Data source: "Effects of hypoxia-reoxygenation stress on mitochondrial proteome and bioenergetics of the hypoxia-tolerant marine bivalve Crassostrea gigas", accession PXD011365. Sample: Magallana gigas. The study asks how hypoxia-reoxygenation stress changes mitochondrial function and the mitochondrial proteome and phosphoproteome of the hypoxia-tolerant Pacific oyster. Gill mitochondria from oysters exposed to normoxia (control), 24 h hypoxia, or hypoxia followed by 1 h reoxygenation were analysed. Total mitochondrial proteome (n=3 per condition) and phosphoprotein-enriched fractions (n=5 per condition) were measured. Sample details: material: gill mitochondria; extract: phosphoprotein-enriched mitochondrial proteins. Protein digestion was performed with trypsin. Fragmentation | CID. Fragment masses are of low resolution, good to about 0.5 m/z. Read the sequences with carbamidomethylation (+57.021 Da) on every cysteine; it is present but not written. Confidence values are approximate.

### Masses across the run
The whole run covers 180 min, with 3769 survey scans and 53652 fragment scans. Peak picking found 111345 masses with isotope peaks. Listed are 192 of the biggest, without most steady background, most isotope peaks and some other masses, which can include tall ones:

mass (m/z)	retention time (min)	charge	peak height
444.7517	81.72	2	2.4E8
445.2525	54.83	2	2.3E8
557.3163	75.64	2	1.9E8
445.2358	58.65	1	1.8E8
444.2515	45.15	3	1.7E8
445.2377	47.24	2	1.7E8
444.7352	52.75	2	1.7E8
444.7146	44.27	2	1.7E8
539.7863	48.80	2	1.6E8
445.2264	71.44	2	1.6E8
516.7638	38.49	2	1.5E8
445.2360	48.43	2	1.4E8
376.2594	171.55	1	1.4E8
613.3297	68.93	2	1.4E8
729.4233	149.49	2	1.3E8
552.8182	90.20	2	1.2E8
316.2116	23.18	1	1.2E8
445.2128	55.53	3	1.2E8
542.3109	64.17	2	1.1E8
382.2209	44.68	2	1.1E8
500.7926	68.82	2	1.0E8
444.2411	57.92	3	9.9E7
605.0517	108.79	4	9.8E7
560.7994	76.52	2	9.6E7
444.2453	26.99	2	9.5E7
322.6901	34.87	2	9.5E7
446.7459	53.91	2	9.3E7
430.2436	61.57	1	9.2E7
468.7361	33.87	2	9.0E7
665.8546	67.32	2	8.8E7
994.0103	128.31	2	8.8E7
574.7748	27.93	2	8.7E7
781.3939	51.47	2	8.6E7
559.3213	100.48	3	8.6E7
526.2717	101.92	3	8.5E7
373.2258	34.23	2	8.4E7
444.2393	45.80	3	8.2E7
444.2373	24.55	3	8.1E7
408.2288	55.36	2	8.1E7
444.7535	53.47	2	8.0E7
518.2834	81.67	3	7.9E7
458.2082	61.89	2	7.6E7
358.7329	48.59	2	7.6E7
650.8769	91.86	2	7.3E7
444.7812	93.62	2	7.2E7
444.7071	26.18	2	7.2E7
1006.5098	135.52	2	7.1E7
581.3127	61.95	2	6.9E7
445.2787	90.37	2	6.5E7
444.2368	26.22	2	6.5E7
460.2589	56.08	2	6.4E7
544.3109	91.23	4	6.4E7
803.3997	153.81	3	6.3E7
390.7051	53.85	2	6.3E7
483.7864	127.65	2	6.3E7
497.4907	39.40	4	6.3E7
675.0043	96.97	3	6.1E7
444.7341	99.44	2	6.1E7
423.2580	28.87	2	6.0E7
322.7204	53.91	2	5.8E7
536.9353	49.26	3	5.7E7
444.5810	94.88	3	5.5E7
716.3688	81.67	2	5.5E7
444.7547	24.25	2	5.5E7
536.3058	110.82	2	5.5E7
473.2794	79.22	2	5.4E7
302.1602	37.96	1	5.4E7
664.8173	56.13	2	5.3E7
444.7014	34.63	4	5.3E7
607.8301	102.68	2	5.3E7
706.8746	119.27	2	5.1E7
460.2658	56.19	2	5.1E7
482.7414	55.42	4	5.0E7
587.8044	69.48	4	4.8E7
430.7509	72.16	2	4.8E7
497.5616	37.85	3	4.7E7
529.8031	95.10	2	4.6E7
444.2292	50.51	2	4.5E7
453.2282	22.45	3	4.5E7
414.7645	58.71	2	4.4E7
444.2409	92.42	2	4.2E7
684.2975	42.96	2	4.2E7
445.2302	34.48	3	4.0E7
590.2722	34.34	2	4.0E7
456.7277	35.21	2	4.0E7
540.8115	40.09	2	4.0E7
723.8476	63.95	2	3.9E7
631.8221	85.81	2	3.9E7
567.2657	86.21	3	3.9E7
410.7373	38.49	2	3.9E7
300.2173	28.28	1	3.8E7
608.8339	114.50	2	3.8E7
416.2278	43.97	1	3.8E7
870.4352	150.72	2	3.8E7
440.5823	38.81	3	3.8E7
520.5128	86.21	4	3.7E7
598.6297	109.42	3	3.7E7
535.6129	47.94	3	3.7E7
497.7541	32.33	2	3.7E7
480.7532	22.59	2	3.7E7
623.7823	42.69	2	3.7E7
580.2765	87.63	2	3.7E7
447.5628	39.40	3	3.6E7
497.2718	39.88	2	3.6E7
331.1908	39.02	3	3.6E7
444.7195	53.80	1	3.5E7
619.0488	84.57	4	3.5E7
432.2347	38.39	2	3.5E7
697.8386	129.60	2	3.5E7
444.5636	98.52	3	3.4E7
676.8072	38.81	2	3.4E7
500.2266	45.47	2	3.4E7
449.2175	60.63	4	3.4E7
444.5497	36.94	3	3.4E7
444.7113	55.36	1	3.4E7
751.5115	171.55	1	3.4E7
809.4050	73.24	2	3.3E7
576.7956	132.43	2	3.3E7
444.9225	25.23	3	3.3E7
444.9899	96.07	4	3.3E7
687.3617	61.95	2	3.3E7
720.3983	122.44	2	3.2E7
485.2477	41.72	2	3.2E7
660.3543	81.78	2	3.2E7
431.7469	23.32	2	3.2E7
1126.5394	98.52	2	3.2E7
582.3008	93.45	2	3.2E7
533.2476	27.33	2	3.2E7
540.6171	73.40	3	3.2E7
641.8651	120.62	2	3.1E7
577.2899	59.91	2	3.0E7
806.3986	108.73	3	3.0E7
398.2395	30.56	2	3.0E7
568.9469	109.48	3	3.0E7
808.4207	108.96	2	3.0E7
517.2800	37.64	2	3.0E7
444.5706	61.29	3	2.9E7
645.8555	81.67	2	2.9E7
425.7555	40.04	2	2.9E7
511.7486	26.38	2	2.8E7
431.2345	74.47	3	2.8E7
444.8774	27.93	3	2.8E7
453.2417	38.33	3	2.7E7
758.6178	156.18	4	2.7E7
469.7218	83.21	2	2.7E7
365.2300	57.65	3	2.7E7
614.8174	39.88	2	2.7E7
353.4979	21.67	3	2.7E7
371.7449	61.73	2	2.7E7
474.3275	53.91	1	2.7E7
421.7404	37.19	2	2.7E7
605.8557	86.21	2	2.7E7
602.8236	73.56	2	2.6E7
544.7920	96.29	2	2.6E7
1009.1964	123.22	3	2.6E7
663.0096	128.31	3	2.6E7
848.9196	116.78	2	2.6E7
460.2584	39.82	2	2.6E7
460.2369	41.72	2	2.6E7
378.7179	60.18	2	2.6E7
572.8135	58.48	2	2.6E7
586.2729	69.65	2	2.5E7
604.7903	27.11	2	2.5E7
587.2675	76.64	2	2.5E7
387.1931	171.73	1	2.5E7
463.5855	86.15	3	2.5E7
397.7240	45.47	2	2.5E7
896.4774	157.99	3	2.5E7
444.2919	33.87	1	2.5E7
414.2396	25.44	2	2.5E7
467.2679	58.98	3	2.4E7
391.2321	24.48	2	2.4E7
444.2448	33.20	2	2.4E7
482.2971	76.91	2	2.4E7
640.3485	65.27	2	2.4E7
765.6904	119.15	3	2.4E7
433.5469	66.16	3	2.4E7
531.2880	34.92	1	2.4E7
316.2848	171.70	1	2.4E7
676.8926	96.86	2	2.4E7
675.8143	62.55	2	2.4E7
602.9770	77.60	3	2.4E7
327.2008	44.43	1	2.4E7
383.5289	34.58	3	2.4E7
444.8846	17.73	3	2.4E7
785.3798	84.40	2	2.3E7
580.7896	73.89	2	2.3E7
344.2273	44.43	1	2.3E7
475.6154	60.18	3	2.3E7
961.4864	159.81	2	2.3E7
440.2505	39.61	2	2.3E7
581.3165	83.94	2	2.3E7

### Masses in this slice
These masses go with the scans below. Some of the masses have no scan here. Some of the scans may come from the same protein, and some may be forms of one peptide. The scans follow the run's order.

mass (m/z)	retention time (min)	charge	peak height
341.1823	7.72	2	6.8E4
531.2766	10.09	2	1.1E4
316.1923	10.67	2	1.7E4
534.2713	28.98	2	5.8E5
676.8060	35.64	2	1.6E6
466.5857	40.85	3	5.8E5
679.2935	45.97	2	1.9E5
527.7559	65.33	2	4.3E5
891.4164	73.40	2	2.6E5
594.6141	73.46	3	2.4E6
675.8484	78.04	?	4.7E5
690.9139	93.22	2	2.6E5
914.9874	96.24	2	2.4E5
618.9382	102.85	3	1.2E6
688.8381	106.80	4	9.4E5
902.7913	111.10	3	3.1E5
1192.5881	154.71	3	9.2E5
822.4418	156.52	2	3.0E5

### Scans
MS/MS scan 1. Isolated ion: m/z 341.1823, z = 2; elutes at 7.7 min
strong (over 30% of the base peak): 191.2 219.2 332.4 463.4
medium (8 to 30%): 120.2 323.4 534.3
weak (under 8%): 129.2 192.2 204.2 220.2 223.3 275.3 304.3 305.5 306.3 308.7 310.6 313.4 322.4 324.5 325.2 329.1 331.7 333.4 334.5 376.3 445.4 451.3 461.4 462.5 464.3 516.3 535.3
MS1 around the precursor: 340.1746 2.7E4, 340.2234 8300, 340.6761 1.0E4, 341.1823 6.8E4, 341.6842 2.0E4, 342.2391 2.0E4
Sequence: AFSTAGK [98%]
From: Cell division protein kinase 9 (CGI_10019854, K1QZM7, Magallana gigas)
Peak annotations: 120.2 is F immonium | 191.2 is a2 | 219.2 is b2 | 275.3 is y3 | 306.3 is b3 | 332.4 is p-18^2 | 376.3 is y4 | 445.4 is y5-18 | 463.4 is y5 | 464.3 is y5 13C

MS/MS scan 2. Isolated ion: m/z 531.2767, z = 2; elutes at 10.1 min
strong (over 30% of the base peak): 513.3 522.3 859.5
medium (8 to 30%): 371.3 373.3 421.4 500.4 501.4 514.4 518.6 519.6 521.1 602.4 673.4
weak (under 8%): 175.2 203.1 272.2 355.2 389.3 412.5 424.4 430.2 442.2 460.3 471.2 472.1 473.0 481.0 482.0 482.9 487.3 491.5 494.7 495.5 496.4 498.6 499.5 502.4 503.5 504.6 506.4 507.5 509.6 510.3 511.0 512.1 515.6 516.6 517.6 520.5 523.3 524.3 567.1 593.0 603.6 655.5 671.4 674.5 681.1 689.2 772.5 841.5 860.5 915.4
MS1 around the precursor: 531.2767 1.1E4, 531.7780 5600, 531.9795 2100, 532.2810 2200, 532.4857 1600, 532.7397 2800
Sequence: none found

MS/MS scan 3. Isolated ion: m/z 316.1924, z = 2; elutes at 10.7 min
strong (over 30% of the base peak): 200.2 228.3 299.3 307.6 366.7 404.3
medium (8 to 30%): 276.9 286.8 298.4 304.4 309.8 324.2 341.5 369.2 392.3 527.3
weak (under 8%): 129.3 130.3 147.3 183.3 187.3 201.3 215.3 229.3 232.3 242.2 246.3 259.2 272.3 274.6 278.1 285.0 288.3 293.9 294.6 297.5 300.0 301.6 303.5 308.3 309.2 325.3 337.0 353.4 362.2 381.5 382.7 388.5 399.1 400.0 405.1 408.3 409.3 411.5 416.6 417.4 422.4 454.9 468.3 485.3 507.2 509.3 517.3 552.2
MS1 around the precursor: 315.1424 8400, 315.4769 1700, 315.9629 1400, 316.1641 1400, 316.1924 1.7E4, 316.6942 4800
Sequence: unknown

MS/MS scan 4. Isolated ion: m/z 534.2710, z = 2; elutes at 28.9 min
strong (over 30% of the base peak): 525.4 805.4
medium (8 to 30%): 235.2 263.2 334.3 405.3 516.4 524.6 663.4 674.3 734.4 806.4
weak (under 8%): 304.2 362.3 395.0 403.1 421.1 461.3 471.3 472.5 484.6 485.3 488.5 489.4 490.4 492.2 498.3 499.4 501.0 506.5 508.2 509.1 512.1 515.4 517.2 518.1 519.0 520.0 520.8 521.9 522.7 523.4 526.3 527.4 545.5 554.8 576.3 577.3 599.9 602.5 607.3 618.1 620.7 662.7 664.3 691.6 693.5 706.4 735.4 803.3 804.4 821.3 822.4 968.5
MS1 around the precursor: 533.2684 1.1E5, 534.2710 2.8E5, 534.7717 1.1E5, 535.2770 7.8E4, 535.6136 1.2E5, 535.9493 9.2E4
Sequence: VYAASDVTNK [99%]
From: ApaG domain-containing protein (A0A8W8K2N2, Magallana gigas)
Peak annotations: 235.2 is a2 | 263.2 is b2 | 334.3 is b3 | 362.3 is y3 | 405.3 is b4 | 461.3 is y4 | 492.2 is b5 | 525.4 is p-18^2 | 576.3 is y5 | 577.3 is y5 13C | 607.3 is b6 | 663.4 is y6 | 664.3 is y6 13C | 706.4 is b7 | 734.4 is y7 | 735.4 is y7 13C | 805.4 is y8 | 806.4 is y8 13C | 968.5 is y9

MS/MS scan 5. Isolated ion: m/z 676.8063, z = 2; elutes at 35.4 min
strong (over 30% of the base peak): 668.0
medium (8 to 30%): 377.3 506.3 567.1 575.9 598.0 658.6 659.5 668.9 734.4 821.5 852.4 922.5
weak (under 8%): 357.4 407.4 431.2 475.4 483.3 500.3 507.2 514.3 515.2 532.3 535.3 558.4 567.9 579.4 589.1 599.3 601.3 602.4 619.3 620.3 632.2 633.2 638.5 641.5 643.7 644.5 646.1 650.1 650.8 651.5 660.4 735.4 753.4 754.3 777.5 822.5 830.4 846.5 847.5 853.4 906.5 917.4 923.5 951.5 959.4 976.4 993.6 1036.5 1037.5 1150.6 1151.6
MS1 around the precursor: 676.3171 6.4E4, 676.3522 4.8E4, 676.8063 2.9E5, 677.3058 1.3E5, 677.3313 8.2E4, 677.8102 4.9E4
Sequence: AMNNTSDLETTR [99%]
From: Beta-catenin (I3ZR77, Magallana gigas)
Peak annotations: 377.3 is y3 | 431.2 is b4 | 506.3 is y4 | 507.2 is y4 13C | 514.3 is b5-18 | 515.2 is b5-17 | 532.3 is b5 | 567.1 is y10-18^2 | 575.9 is y10^2 | 668.0 is p-18^2 | 734.4 is y6 | 735.4 is y6 13C | 821.5 is y7 | 822.5 is y7 13C | 830.4 is b8-17 | 922.5 is y8 | 923.5 is y8 13C | 959.4 is b9-17 | 976.4 is b9 | 1036.5 is y9 | 1037.5 is y9 13C

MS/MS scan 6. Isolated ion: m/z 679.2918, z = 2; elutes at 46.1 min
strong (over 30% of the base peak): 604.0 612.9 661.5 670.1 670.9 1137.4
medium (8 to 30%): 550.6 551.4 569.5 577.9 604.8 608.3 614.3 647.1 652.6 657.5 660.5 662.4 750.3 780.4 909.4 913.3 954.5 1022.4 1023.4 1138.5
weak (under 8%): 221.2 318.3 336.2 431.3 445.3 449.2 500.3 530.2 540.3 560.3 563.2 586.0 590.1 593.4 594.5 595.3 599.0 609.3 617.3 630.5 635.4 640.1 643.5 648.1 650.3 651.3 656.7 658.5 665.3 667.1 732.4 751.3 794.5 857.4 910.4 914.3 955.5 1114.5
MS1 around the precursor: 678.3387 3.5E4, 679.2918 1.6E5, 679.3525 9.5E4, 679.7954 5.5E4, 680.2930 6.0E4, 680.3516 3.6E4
Sequence: KTNTYGDELDSD [99%]
From: Uncharacterized protein (A0A8W8KRH6, Magallana gigas)
Peak annotations: 221.2 is y2 | 336.2 is y3 | 445.3 is b4 | 449.2 is y4 | 569.5 is b10^2 | 608.3 is b5 | 609.3 is b5 13C | 612.9 is b11^2 | 665.3 is b6 | 670.1 is p-18^2 | 750.3 is y7 | 751.3 is y7 13C | 780.4 is b7 | 909.4 is b8 | 910.4 is b8 13C | 913.3 is y8 | 914.3 is y8 13C | 1022.4 is b9 | 1023.4 is b9 13C | 1137.4 is b10 | 1138.5 is b10 13C

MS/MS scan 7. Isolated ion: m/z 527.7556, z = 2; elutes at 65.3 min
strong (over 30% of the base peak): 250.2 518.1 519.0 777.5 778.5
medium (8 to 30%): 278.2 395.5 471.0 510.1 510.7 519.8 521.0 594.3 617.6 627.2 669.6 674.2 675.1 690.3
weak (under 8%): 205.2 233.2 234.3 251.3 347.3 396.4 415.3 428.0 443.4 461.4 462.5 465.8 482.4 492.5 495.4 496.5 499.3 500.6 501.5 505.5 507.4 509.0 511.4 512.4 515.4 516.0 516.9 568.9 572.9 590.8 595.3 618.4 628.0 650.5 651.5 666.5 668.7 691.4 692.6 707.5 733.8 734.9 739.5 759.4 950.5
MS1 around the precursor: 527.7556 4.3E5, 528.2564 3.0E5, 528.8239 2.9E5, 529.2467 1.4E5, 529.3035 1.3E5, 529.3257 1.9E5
Sequence: NYSDDLLSK [95%]
From: Uncharacterized protein (A0A8W8KRH6, Magallana gigas)
Peak annotations: 250.2 is a2 | 278.2 is b2 | 443.4 is y4-17 | 471.0 is y8^2 | 519.0 is p-18^2 | 690.3 is y6 or b6-18 | 759.4 is y7-18 | 777.5 is y7 | 778.5 is y7 13C

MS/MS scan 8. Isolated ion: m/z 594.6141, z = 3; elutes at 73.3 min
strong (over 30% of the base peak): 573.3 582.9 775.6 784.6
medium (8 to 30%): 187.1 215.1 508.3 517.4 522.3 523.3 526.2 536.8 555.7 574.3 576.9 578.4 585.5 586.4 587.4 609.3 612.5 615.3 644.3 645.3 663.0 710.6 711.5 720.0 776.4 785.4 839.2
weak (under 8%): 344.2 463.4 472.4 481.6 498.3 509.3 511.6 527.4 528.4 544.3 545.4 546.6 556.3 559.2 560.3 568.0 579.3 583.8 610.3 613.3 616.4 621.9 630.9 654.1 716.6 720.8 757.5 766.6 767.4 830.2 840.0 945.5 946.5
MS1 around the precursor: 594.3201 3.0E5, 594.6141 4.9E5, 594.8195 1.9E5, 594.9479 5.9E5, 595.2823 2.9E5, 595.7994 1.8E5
Sequence: DVENTIDRETSGNFGK [99%]
From: Annexin (CGI_10019493, K1RTF1, Magallana gigas)
Peak annotations: 187.1 is a2 or y2-17 | 215.1 is b2 | 344.2 is b3 | 472.4 is b8^2 | 498.3 is y9^2 | 522.3 is y5 | 536.8 is b9^2 | 555.7 is y10^2 | 559.2 is b5 | 578.4 is b10-18^2 | 587.4 is b10^2 | 609.3 is y6 | 610.3 is y6 13C | 612.5 is y11^2 | 630.9 is b11^2 | 644.3 is a6 | 663.0 is y12^2 | 716.6 is b13^2 | 720.0 is y13^2 | 775.6 is y14-18^2 | 784.6 is y14^2 | 839.2 is y8

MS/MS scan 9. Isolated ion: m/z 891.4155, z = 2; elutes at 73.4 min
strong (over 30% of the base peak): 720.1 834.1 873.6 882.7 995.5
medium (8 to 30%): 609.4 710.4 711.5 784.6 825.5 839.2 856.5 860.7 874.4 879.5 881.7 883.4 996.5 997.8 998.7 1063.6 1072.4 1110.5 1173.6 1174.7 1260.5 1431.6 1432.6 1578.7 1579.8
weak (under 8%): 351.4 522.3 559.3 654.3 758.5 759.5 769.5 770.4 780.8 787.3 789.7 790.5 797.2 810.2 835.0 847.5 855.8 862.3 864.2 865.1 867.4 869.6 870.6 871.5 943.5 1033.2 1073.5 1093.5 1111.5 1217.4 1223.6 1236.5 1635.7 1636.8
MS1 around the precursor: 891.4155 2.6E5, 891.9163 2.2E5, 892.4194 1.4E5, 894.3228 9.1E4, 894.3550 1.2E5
Same neutral mass as scan 8, at another charge and at about the same time. Shared peaks include that scan's b5, y5, y6, y13^2 and y14^2.
Sequence: DVENTIDRETSGNFGK [99%]
From: Annexin (CGI_10019493, K1RTF1, Magallana gigas)
Peak annotations: 351.4 is y3 | 522.3 is y5 | 559.3 is b5 | 609.4 is y6 | 654.3 is b6-18 | 710.4 is y7 | 720.1 is y13^2 | 769.5 is b7-18 | 770.4 is b7-17 | 784.6 is y14^2 | 787.3 is b7 | 834.1 is y15^2 | 882.7 is p-18^2 | 943.5 is b8 | 995.5 is y9 | 996.5 is y9 13C | 1072.4 is b9 | 1073.5 is b9 13C | 1093.5 is y10-17 | 1110.5 is y10 | 1111.5 is y10 13C | 1173.6 is b10 | 1174.7 is b10 13C | 1223.6 is y11 | 1260.5 is b11 | 1431.6 is b13 | 1432.6 is b13 13C | 1578.7 is b14 | 1579.8 is b14 13C | 1635.7 is b15 | 1636.8 is b15 13C

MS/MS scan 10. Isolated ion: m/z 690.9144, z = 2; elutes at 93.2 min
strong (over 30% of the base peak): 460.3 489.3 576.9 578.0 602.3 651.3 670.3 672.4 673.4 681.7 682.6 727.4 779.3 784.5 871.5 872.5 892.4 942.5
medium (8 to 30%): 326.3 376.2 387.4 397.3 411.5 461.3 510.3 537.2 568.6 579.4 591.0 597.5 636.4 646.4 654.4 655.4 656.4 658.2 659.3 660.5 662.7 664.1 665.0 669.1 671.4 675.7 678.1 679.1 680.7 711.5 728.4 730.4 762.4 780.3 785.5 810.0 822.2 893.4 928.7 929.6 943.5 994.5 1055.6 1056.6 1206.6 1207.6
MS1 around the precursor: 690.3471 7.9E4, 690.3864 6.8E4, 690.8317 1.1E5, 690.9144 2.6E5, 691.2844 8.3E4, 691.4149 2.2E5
Sequence: LIVLASGGPGELVR [99%]
From: Beta-catenin (I3ZR77, Magallana gigas)
Peak annotations: 326.3 is b3 | 387.4 is y3 | 510.3 is b5 | 579.4 is b6-18 | 597.5 is b6 | 636.4 is b7-18 | 654.4 is b7 | 670.3 is y6 | 671.4 is y6 13C | 681.7 is p-18^2 | 711.5 is b8 | 727.4 is y7 | 728.4 is y7 13C | 784.5 is y8 | 785.5 is y8 13C | 871.5 is y9 | 872.5 is y9 13C | 942.5 is y10 | 943.5 is y10 13C | 994.5 is b11 | 1055.6 is y11 | 1056.6 is y11 13C | 1206.6 is b13 | 1207.6 is b13 13C

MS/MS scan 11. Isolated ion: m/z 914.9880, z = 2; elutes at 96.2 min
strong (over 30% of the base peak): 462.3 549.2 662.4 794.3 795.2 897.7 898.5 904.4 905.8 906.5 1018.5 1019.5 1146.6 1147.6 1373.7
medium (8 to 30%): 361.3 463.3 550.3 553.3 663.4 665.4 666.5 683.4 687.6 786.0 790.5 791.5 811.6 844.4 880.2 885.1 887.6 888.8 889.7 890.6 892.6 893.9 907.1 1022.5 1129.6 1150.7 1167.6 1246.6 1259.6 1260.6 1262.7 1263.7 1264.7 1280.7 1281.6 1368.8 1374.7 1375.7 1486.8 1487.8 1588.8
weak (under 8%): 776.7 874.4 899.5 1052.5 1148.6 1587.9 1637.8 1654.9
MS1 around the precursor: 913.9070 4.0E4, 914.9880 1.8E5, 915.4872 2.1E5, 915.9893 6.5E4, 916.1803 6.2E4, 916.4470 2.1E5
Sequence: LQTLNLQNNQLSTWR [99%]
From: TIR domain-containing protein (A0A8W8JDC2, Magallana gigas)
Peak annotations: 361.3 is y2 | 462.3 is y3 | 463.3 is y3 13C | 549.2 is y4 | 550.3 is y4 13C | 553.3 is b5-17 | 662.4 is y5 | 663.4 is y5 13C | 665.4 is b6-18 | 666.5 is b6-17 | 683.4 is b6 | 687.6 is y11^2 | 790.5 is y6 | 794.3 is y13^2 | 811.6 is b7 | 904.4 is y7 | 905.8 is p-18^2 | 1018.5 is y8 | 1019.5 is y8 13C | 1022.5 is b9-17 | 1129.6 is y9-17 | 1146.6 is y9 | 1147.6 is y9 13C | 1167.6 is b10 | 1259.6 is y10 | 1260.6 is y10 13C | 1262.7 is b11-18 | 1263.7 is b11-17 | 1264.7 is b11-17 13C | 1280.7 is b11 | 1281.6 is b11 13C | 1373.7 is y11 | 1374.7 is y11 13C | 1486.8 is y12 | 1487.8 is y12 13C | 1587.9 is y13 | 1637.8 is b14-17 | 1654.9 is b14

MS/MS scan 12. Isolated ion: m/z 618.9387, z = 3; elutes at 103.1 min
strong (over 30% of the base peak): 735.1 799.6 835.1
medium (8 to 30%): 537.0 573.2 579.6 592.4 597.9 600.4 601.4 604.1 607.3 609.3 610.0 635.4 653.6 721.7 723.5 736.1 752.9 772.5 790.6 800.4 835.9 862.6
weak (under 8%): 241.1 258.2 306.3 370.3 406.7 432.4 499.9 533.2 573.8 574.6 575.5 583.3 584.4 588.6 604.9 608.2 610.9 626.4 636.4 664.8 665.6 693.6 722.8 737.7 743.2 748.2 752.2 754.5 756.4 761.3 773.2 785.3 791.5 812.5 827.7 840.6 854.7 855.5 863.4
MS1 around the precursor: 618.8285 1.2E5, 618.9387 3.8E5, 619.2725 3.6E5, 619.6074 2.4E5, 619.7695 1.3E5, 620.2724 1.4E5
Sequence: WAEYCFWSVEQGHR [99%]
From: Cytochrome b-c1 complex subunit 8 (A0A8W8MVG7, Magallana gigas)
Peak annotations: 258.2 is b2 | 406.7 is y7^2 | 499.9 is y8^2 | 573.2 is y9^2 | 609.3 is y5-17 | 626.4 is y5 | 653.6 is y10^2 | 735.1 is y11^2 | 772.5 is b12^2 | 799.6 is y12^2 | 812.5 is y7 | 835.1 is y13^2

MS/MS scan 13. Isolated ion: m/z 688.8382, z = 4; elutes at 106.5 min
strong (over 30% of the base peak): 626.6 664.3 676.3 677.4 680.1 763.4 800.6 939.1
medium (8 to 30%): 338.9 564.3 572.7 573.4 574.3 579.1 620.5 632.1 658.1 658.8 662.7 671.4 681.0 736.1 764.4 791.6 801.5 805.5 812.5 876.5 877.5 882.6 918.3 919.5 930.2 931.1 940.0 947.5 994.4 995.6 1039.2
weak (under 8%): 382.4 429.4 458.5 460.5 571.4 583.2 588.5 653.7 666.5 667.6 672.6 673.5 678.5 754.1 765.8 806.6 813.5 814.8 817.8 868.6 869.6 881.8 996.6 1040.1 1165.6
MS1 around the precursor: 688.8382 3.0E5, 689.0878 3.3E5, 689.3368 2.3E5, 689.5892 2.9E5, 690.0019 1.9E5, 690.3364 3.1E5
Sequence: QFHNMKPNAVGFVEYNLSPFEQR [90%]
From: Cytochrome b-c1 complex subunit 8 (A0A8W8MVG7, Magallana gigas)
Peak annotations: 338.9 is y5^2 | 382.4 is y6^2 | 579.1 is y4 | 626.6 is b16^3 | 664.3 is b17^3 | 676.3 is y5 | 677.4 is y5 13C | 736.1 is b13^2 | 763.4 is y6 | 764.4 is y6 13C | 800.6 is b14^2 | 876.5 is y7 | 877.5 is y7 13C | 881.8 is b15^2 | 930.2 is b16-18^2 | 939.1 is b16^2 | 995.6 is b17^2 | 1039.2 is b18^2 or y18-18^2

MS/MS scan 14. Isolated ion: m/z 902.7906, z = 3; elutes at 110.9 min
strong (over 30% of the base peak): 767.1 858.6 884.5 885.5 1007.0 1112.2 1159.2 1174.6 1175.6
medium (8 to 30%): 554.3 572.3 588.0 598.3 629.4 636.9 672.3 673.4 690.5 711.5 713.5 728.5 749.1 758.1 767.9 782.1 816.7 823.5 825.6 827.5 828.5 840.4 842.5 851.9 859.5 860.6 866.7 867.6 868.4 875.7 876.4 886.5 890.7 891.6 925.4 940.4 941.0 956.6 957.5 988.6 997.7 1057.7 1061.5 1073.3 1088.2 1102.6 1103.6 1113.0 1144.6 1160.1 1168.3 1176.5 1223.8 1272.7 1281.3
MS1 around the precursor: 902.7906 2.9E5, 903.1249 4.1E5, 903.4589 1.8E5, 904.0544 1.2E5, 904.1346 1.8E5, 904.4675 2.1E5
Sequence: GVDLVPHEDVLPYQSTENPIIENK [99%]
From: ApaG domain-containing protein (A0A8W8K2N2, Magallana gigas)
Peak annotations: 588.0 is b11^2 | 713.5 is y6 | 767.1 is y13^2 | 782.1 is b14^2 | 823.5 is y14^2 | 825.6 is b15^2 | 827.5 is y7 | 828.5 is y7 13C | 940.4 is b17^2 | 956.6 is y8 | 957.5 is y8 13C | 997.7 is b18^2 | 1057.7 is y9 | 1061.5 is b10 | 1102.6 is b20^2 | 1112.2 is y19^2 | 1144.6 is y10 | 1159.2 is b21^2 | 1174.6 is b11 | 1175.6 is b11 13C | 1223.8 is b22^2 | 1272.7 is y11

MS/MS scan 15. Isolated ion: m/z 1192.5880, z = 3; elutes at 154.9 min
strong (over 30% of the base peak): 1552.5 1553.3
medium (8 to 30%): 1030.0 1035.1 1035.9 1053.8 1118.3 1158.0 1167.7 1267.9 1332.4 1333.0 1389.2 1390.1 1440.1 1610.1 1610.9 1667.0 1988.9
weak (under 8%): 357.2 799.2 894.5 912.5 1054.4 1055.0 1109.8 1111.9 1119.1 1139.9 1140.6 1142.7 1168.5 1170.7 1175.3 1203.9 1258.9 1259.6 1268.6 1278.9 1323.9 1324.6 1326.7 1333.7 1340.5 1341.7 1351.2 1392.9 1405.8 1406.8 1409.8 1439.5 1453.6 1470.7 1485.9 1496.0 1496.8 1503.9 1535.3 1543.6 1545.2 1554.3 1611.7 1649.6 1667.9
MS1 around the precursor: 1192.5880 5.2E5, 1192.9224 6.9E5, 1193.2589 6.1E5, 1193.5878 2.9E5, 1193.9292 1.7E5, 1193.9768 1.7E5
Sequence: NELDPETLEEAVEPVLFEDKPTGQFIINMEK at M+1 [45%] or NELDPETLEEAVEPVLFEDKPTGQ(+0.98)FIINMEK [15%] or none of these [40%]
A deamidated peptide is hard to tell from a heavier isotope of the unmodified one.
From: Annexin (CGI_10019493, K1RTF1, Magallana gigas), if the peptide is right
Peak annotations (best match): 357.2 is b3 | 799.2 is b7 | 912.5 is b8 | 1035.1 is y27^3 | 1053.8 is y18^2 | 1118.3 is y19^2 | 1140.6 is b20-18^2 | 1167.7 is y20^2 | 1170.7 is b10 | 1259.6 is y11-18 | 1267.9 is y22^2 | 1332.4 is y23^2 or b24-18^2 | 1340.5 is b12 | 1341.7 is b12 13C | 1389.2 is y24^2 | 1405.8 is y12 | 1439.5 is y25^2 | 1552.5 is y27^2 | 1610.1 is y28^2

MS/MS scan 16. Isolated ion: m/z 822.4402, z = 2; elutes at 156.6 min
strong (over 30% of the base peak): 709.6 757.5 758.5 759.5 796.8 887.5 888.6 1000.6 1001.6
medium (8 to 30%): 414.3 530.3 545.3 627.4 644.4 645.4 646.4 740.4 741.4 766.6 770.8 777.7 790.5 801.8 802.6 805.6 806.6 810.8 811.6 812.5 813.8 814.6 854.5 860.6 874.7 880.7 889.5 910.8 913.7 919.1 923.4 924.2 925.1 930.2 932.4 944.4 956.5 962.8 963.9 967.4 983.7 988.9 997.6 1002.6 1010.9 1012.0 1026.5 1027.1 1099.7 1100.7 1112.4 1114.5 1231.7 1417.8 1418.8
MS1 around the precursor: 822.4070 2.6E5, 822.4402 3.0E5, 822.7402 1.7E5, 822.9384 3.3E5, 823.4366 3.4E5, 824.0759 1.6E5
Sequence: NIWMVLPFIGYYK [90%]
From: Cytochrome b-c1 complex subunit 8 (A0A8W8MVG7, Magallana gigas)
Peak annotations: 414.3 is b3 | 530.3 is y4 | 545.3 is b4 | 644.4 is b5 | 740.4 is b6-17 | 741.4 is b6-17 13C | 757.5 is b6 | 790.5 is y6 | 813.8 is p-18^2 | 854.5 is b7 | 887.5 is y7 | 1000.6 is y8 | 1001.6 is b8 | 1002.6 is b8 13C | 1099.7 is y9 | 1114.5 is b9

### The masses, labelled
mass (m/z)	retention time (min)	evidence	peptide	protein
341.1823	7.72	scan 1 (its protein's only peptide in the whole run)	AFSTAGK	Cell division protein kinase 9 (K1QZM7) (rests on one peptide)
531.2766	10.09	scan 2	no label	-
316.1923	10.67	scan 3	no label	-
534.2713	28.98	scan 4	VYAASDVTNK	ApaG domain-containing protein (A0A8W8K2N2)
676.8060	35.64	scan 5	AMNNTSDLETTR	Beta-catenin (I3ZR77)
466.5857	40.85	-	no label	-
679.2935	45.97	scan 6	KTNTYGDELDSD	Uncharacterized protein (A0A8W8KRH6)
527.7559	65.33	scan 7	NYSDDLLSK	Uncharacterized protein (A0A8W8KRH6)
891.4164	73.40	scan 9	DVENTIDRETSGNFGK	Annexin (K1RTF1)
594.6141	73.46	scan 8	DVENTIDRETSGNFGK	Annexin (K1RTF1)
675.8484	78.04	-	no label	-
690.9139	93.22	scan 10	LIVLASGGPGELVR	Beta-catenin (I3ZR77)
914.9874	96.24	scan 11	LQTLNLQNNQLSTWR	TIR domain-containing protein (A0A8W8JDC2)
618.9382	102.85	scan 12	WAEYCFWSVEQGHR	Cytochrome b-c1 complex subunit 8 (A0A8W8MVG7)
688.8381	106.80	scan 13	QFHNMKPNAVGFVEYNLSPFEQR	Cytochrome b-c1 complex subunit 8 (A0A8W8MVG7)
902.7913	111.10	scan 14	GVDLVPHEDVLPYQSTENPIIENK	ApaG domain-containing protein (A0A8W8K2N2)
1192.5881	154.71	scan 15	NELDPETLEEAVEPVLFEDKPTGQFIINMEK at M+1 (only a guess)	Annexin (K1RTF1), if the peptide is right
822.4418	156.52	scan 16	NIWMVLPFIGYYK	Cytochrome b-c1 complex subunit 8 (A0A8W8MVG7)

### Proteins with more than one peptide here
- Scans 4 and 14: 2 peptides of ApaG domain-containing protein (A0A8W8K2N2, Magallana gigas). These scans cover residues 121-130 and 140-163 of its 348 residues.
- Scans 5 and 10: 2 peptides of Beta-catenin (I3ZR77, Magallana gigas). These scans cover residues 227-238 and 339-352 of its 832 residues.
- Scans 6 and 7: 2 peptides of Uncharacterized protein (A0A8W8KRH6, Magallana gigas). These scans cover residues 154-162 and 189-200 of its 200 residues.
- Scans 12, 13 and 16: 3 peptides of Cytochrome b-c1 complex subunit 8 (A0A8W8MVG7, Magallana gigas). These scans cover residues 17-39 and 60-86 of its 105 residues.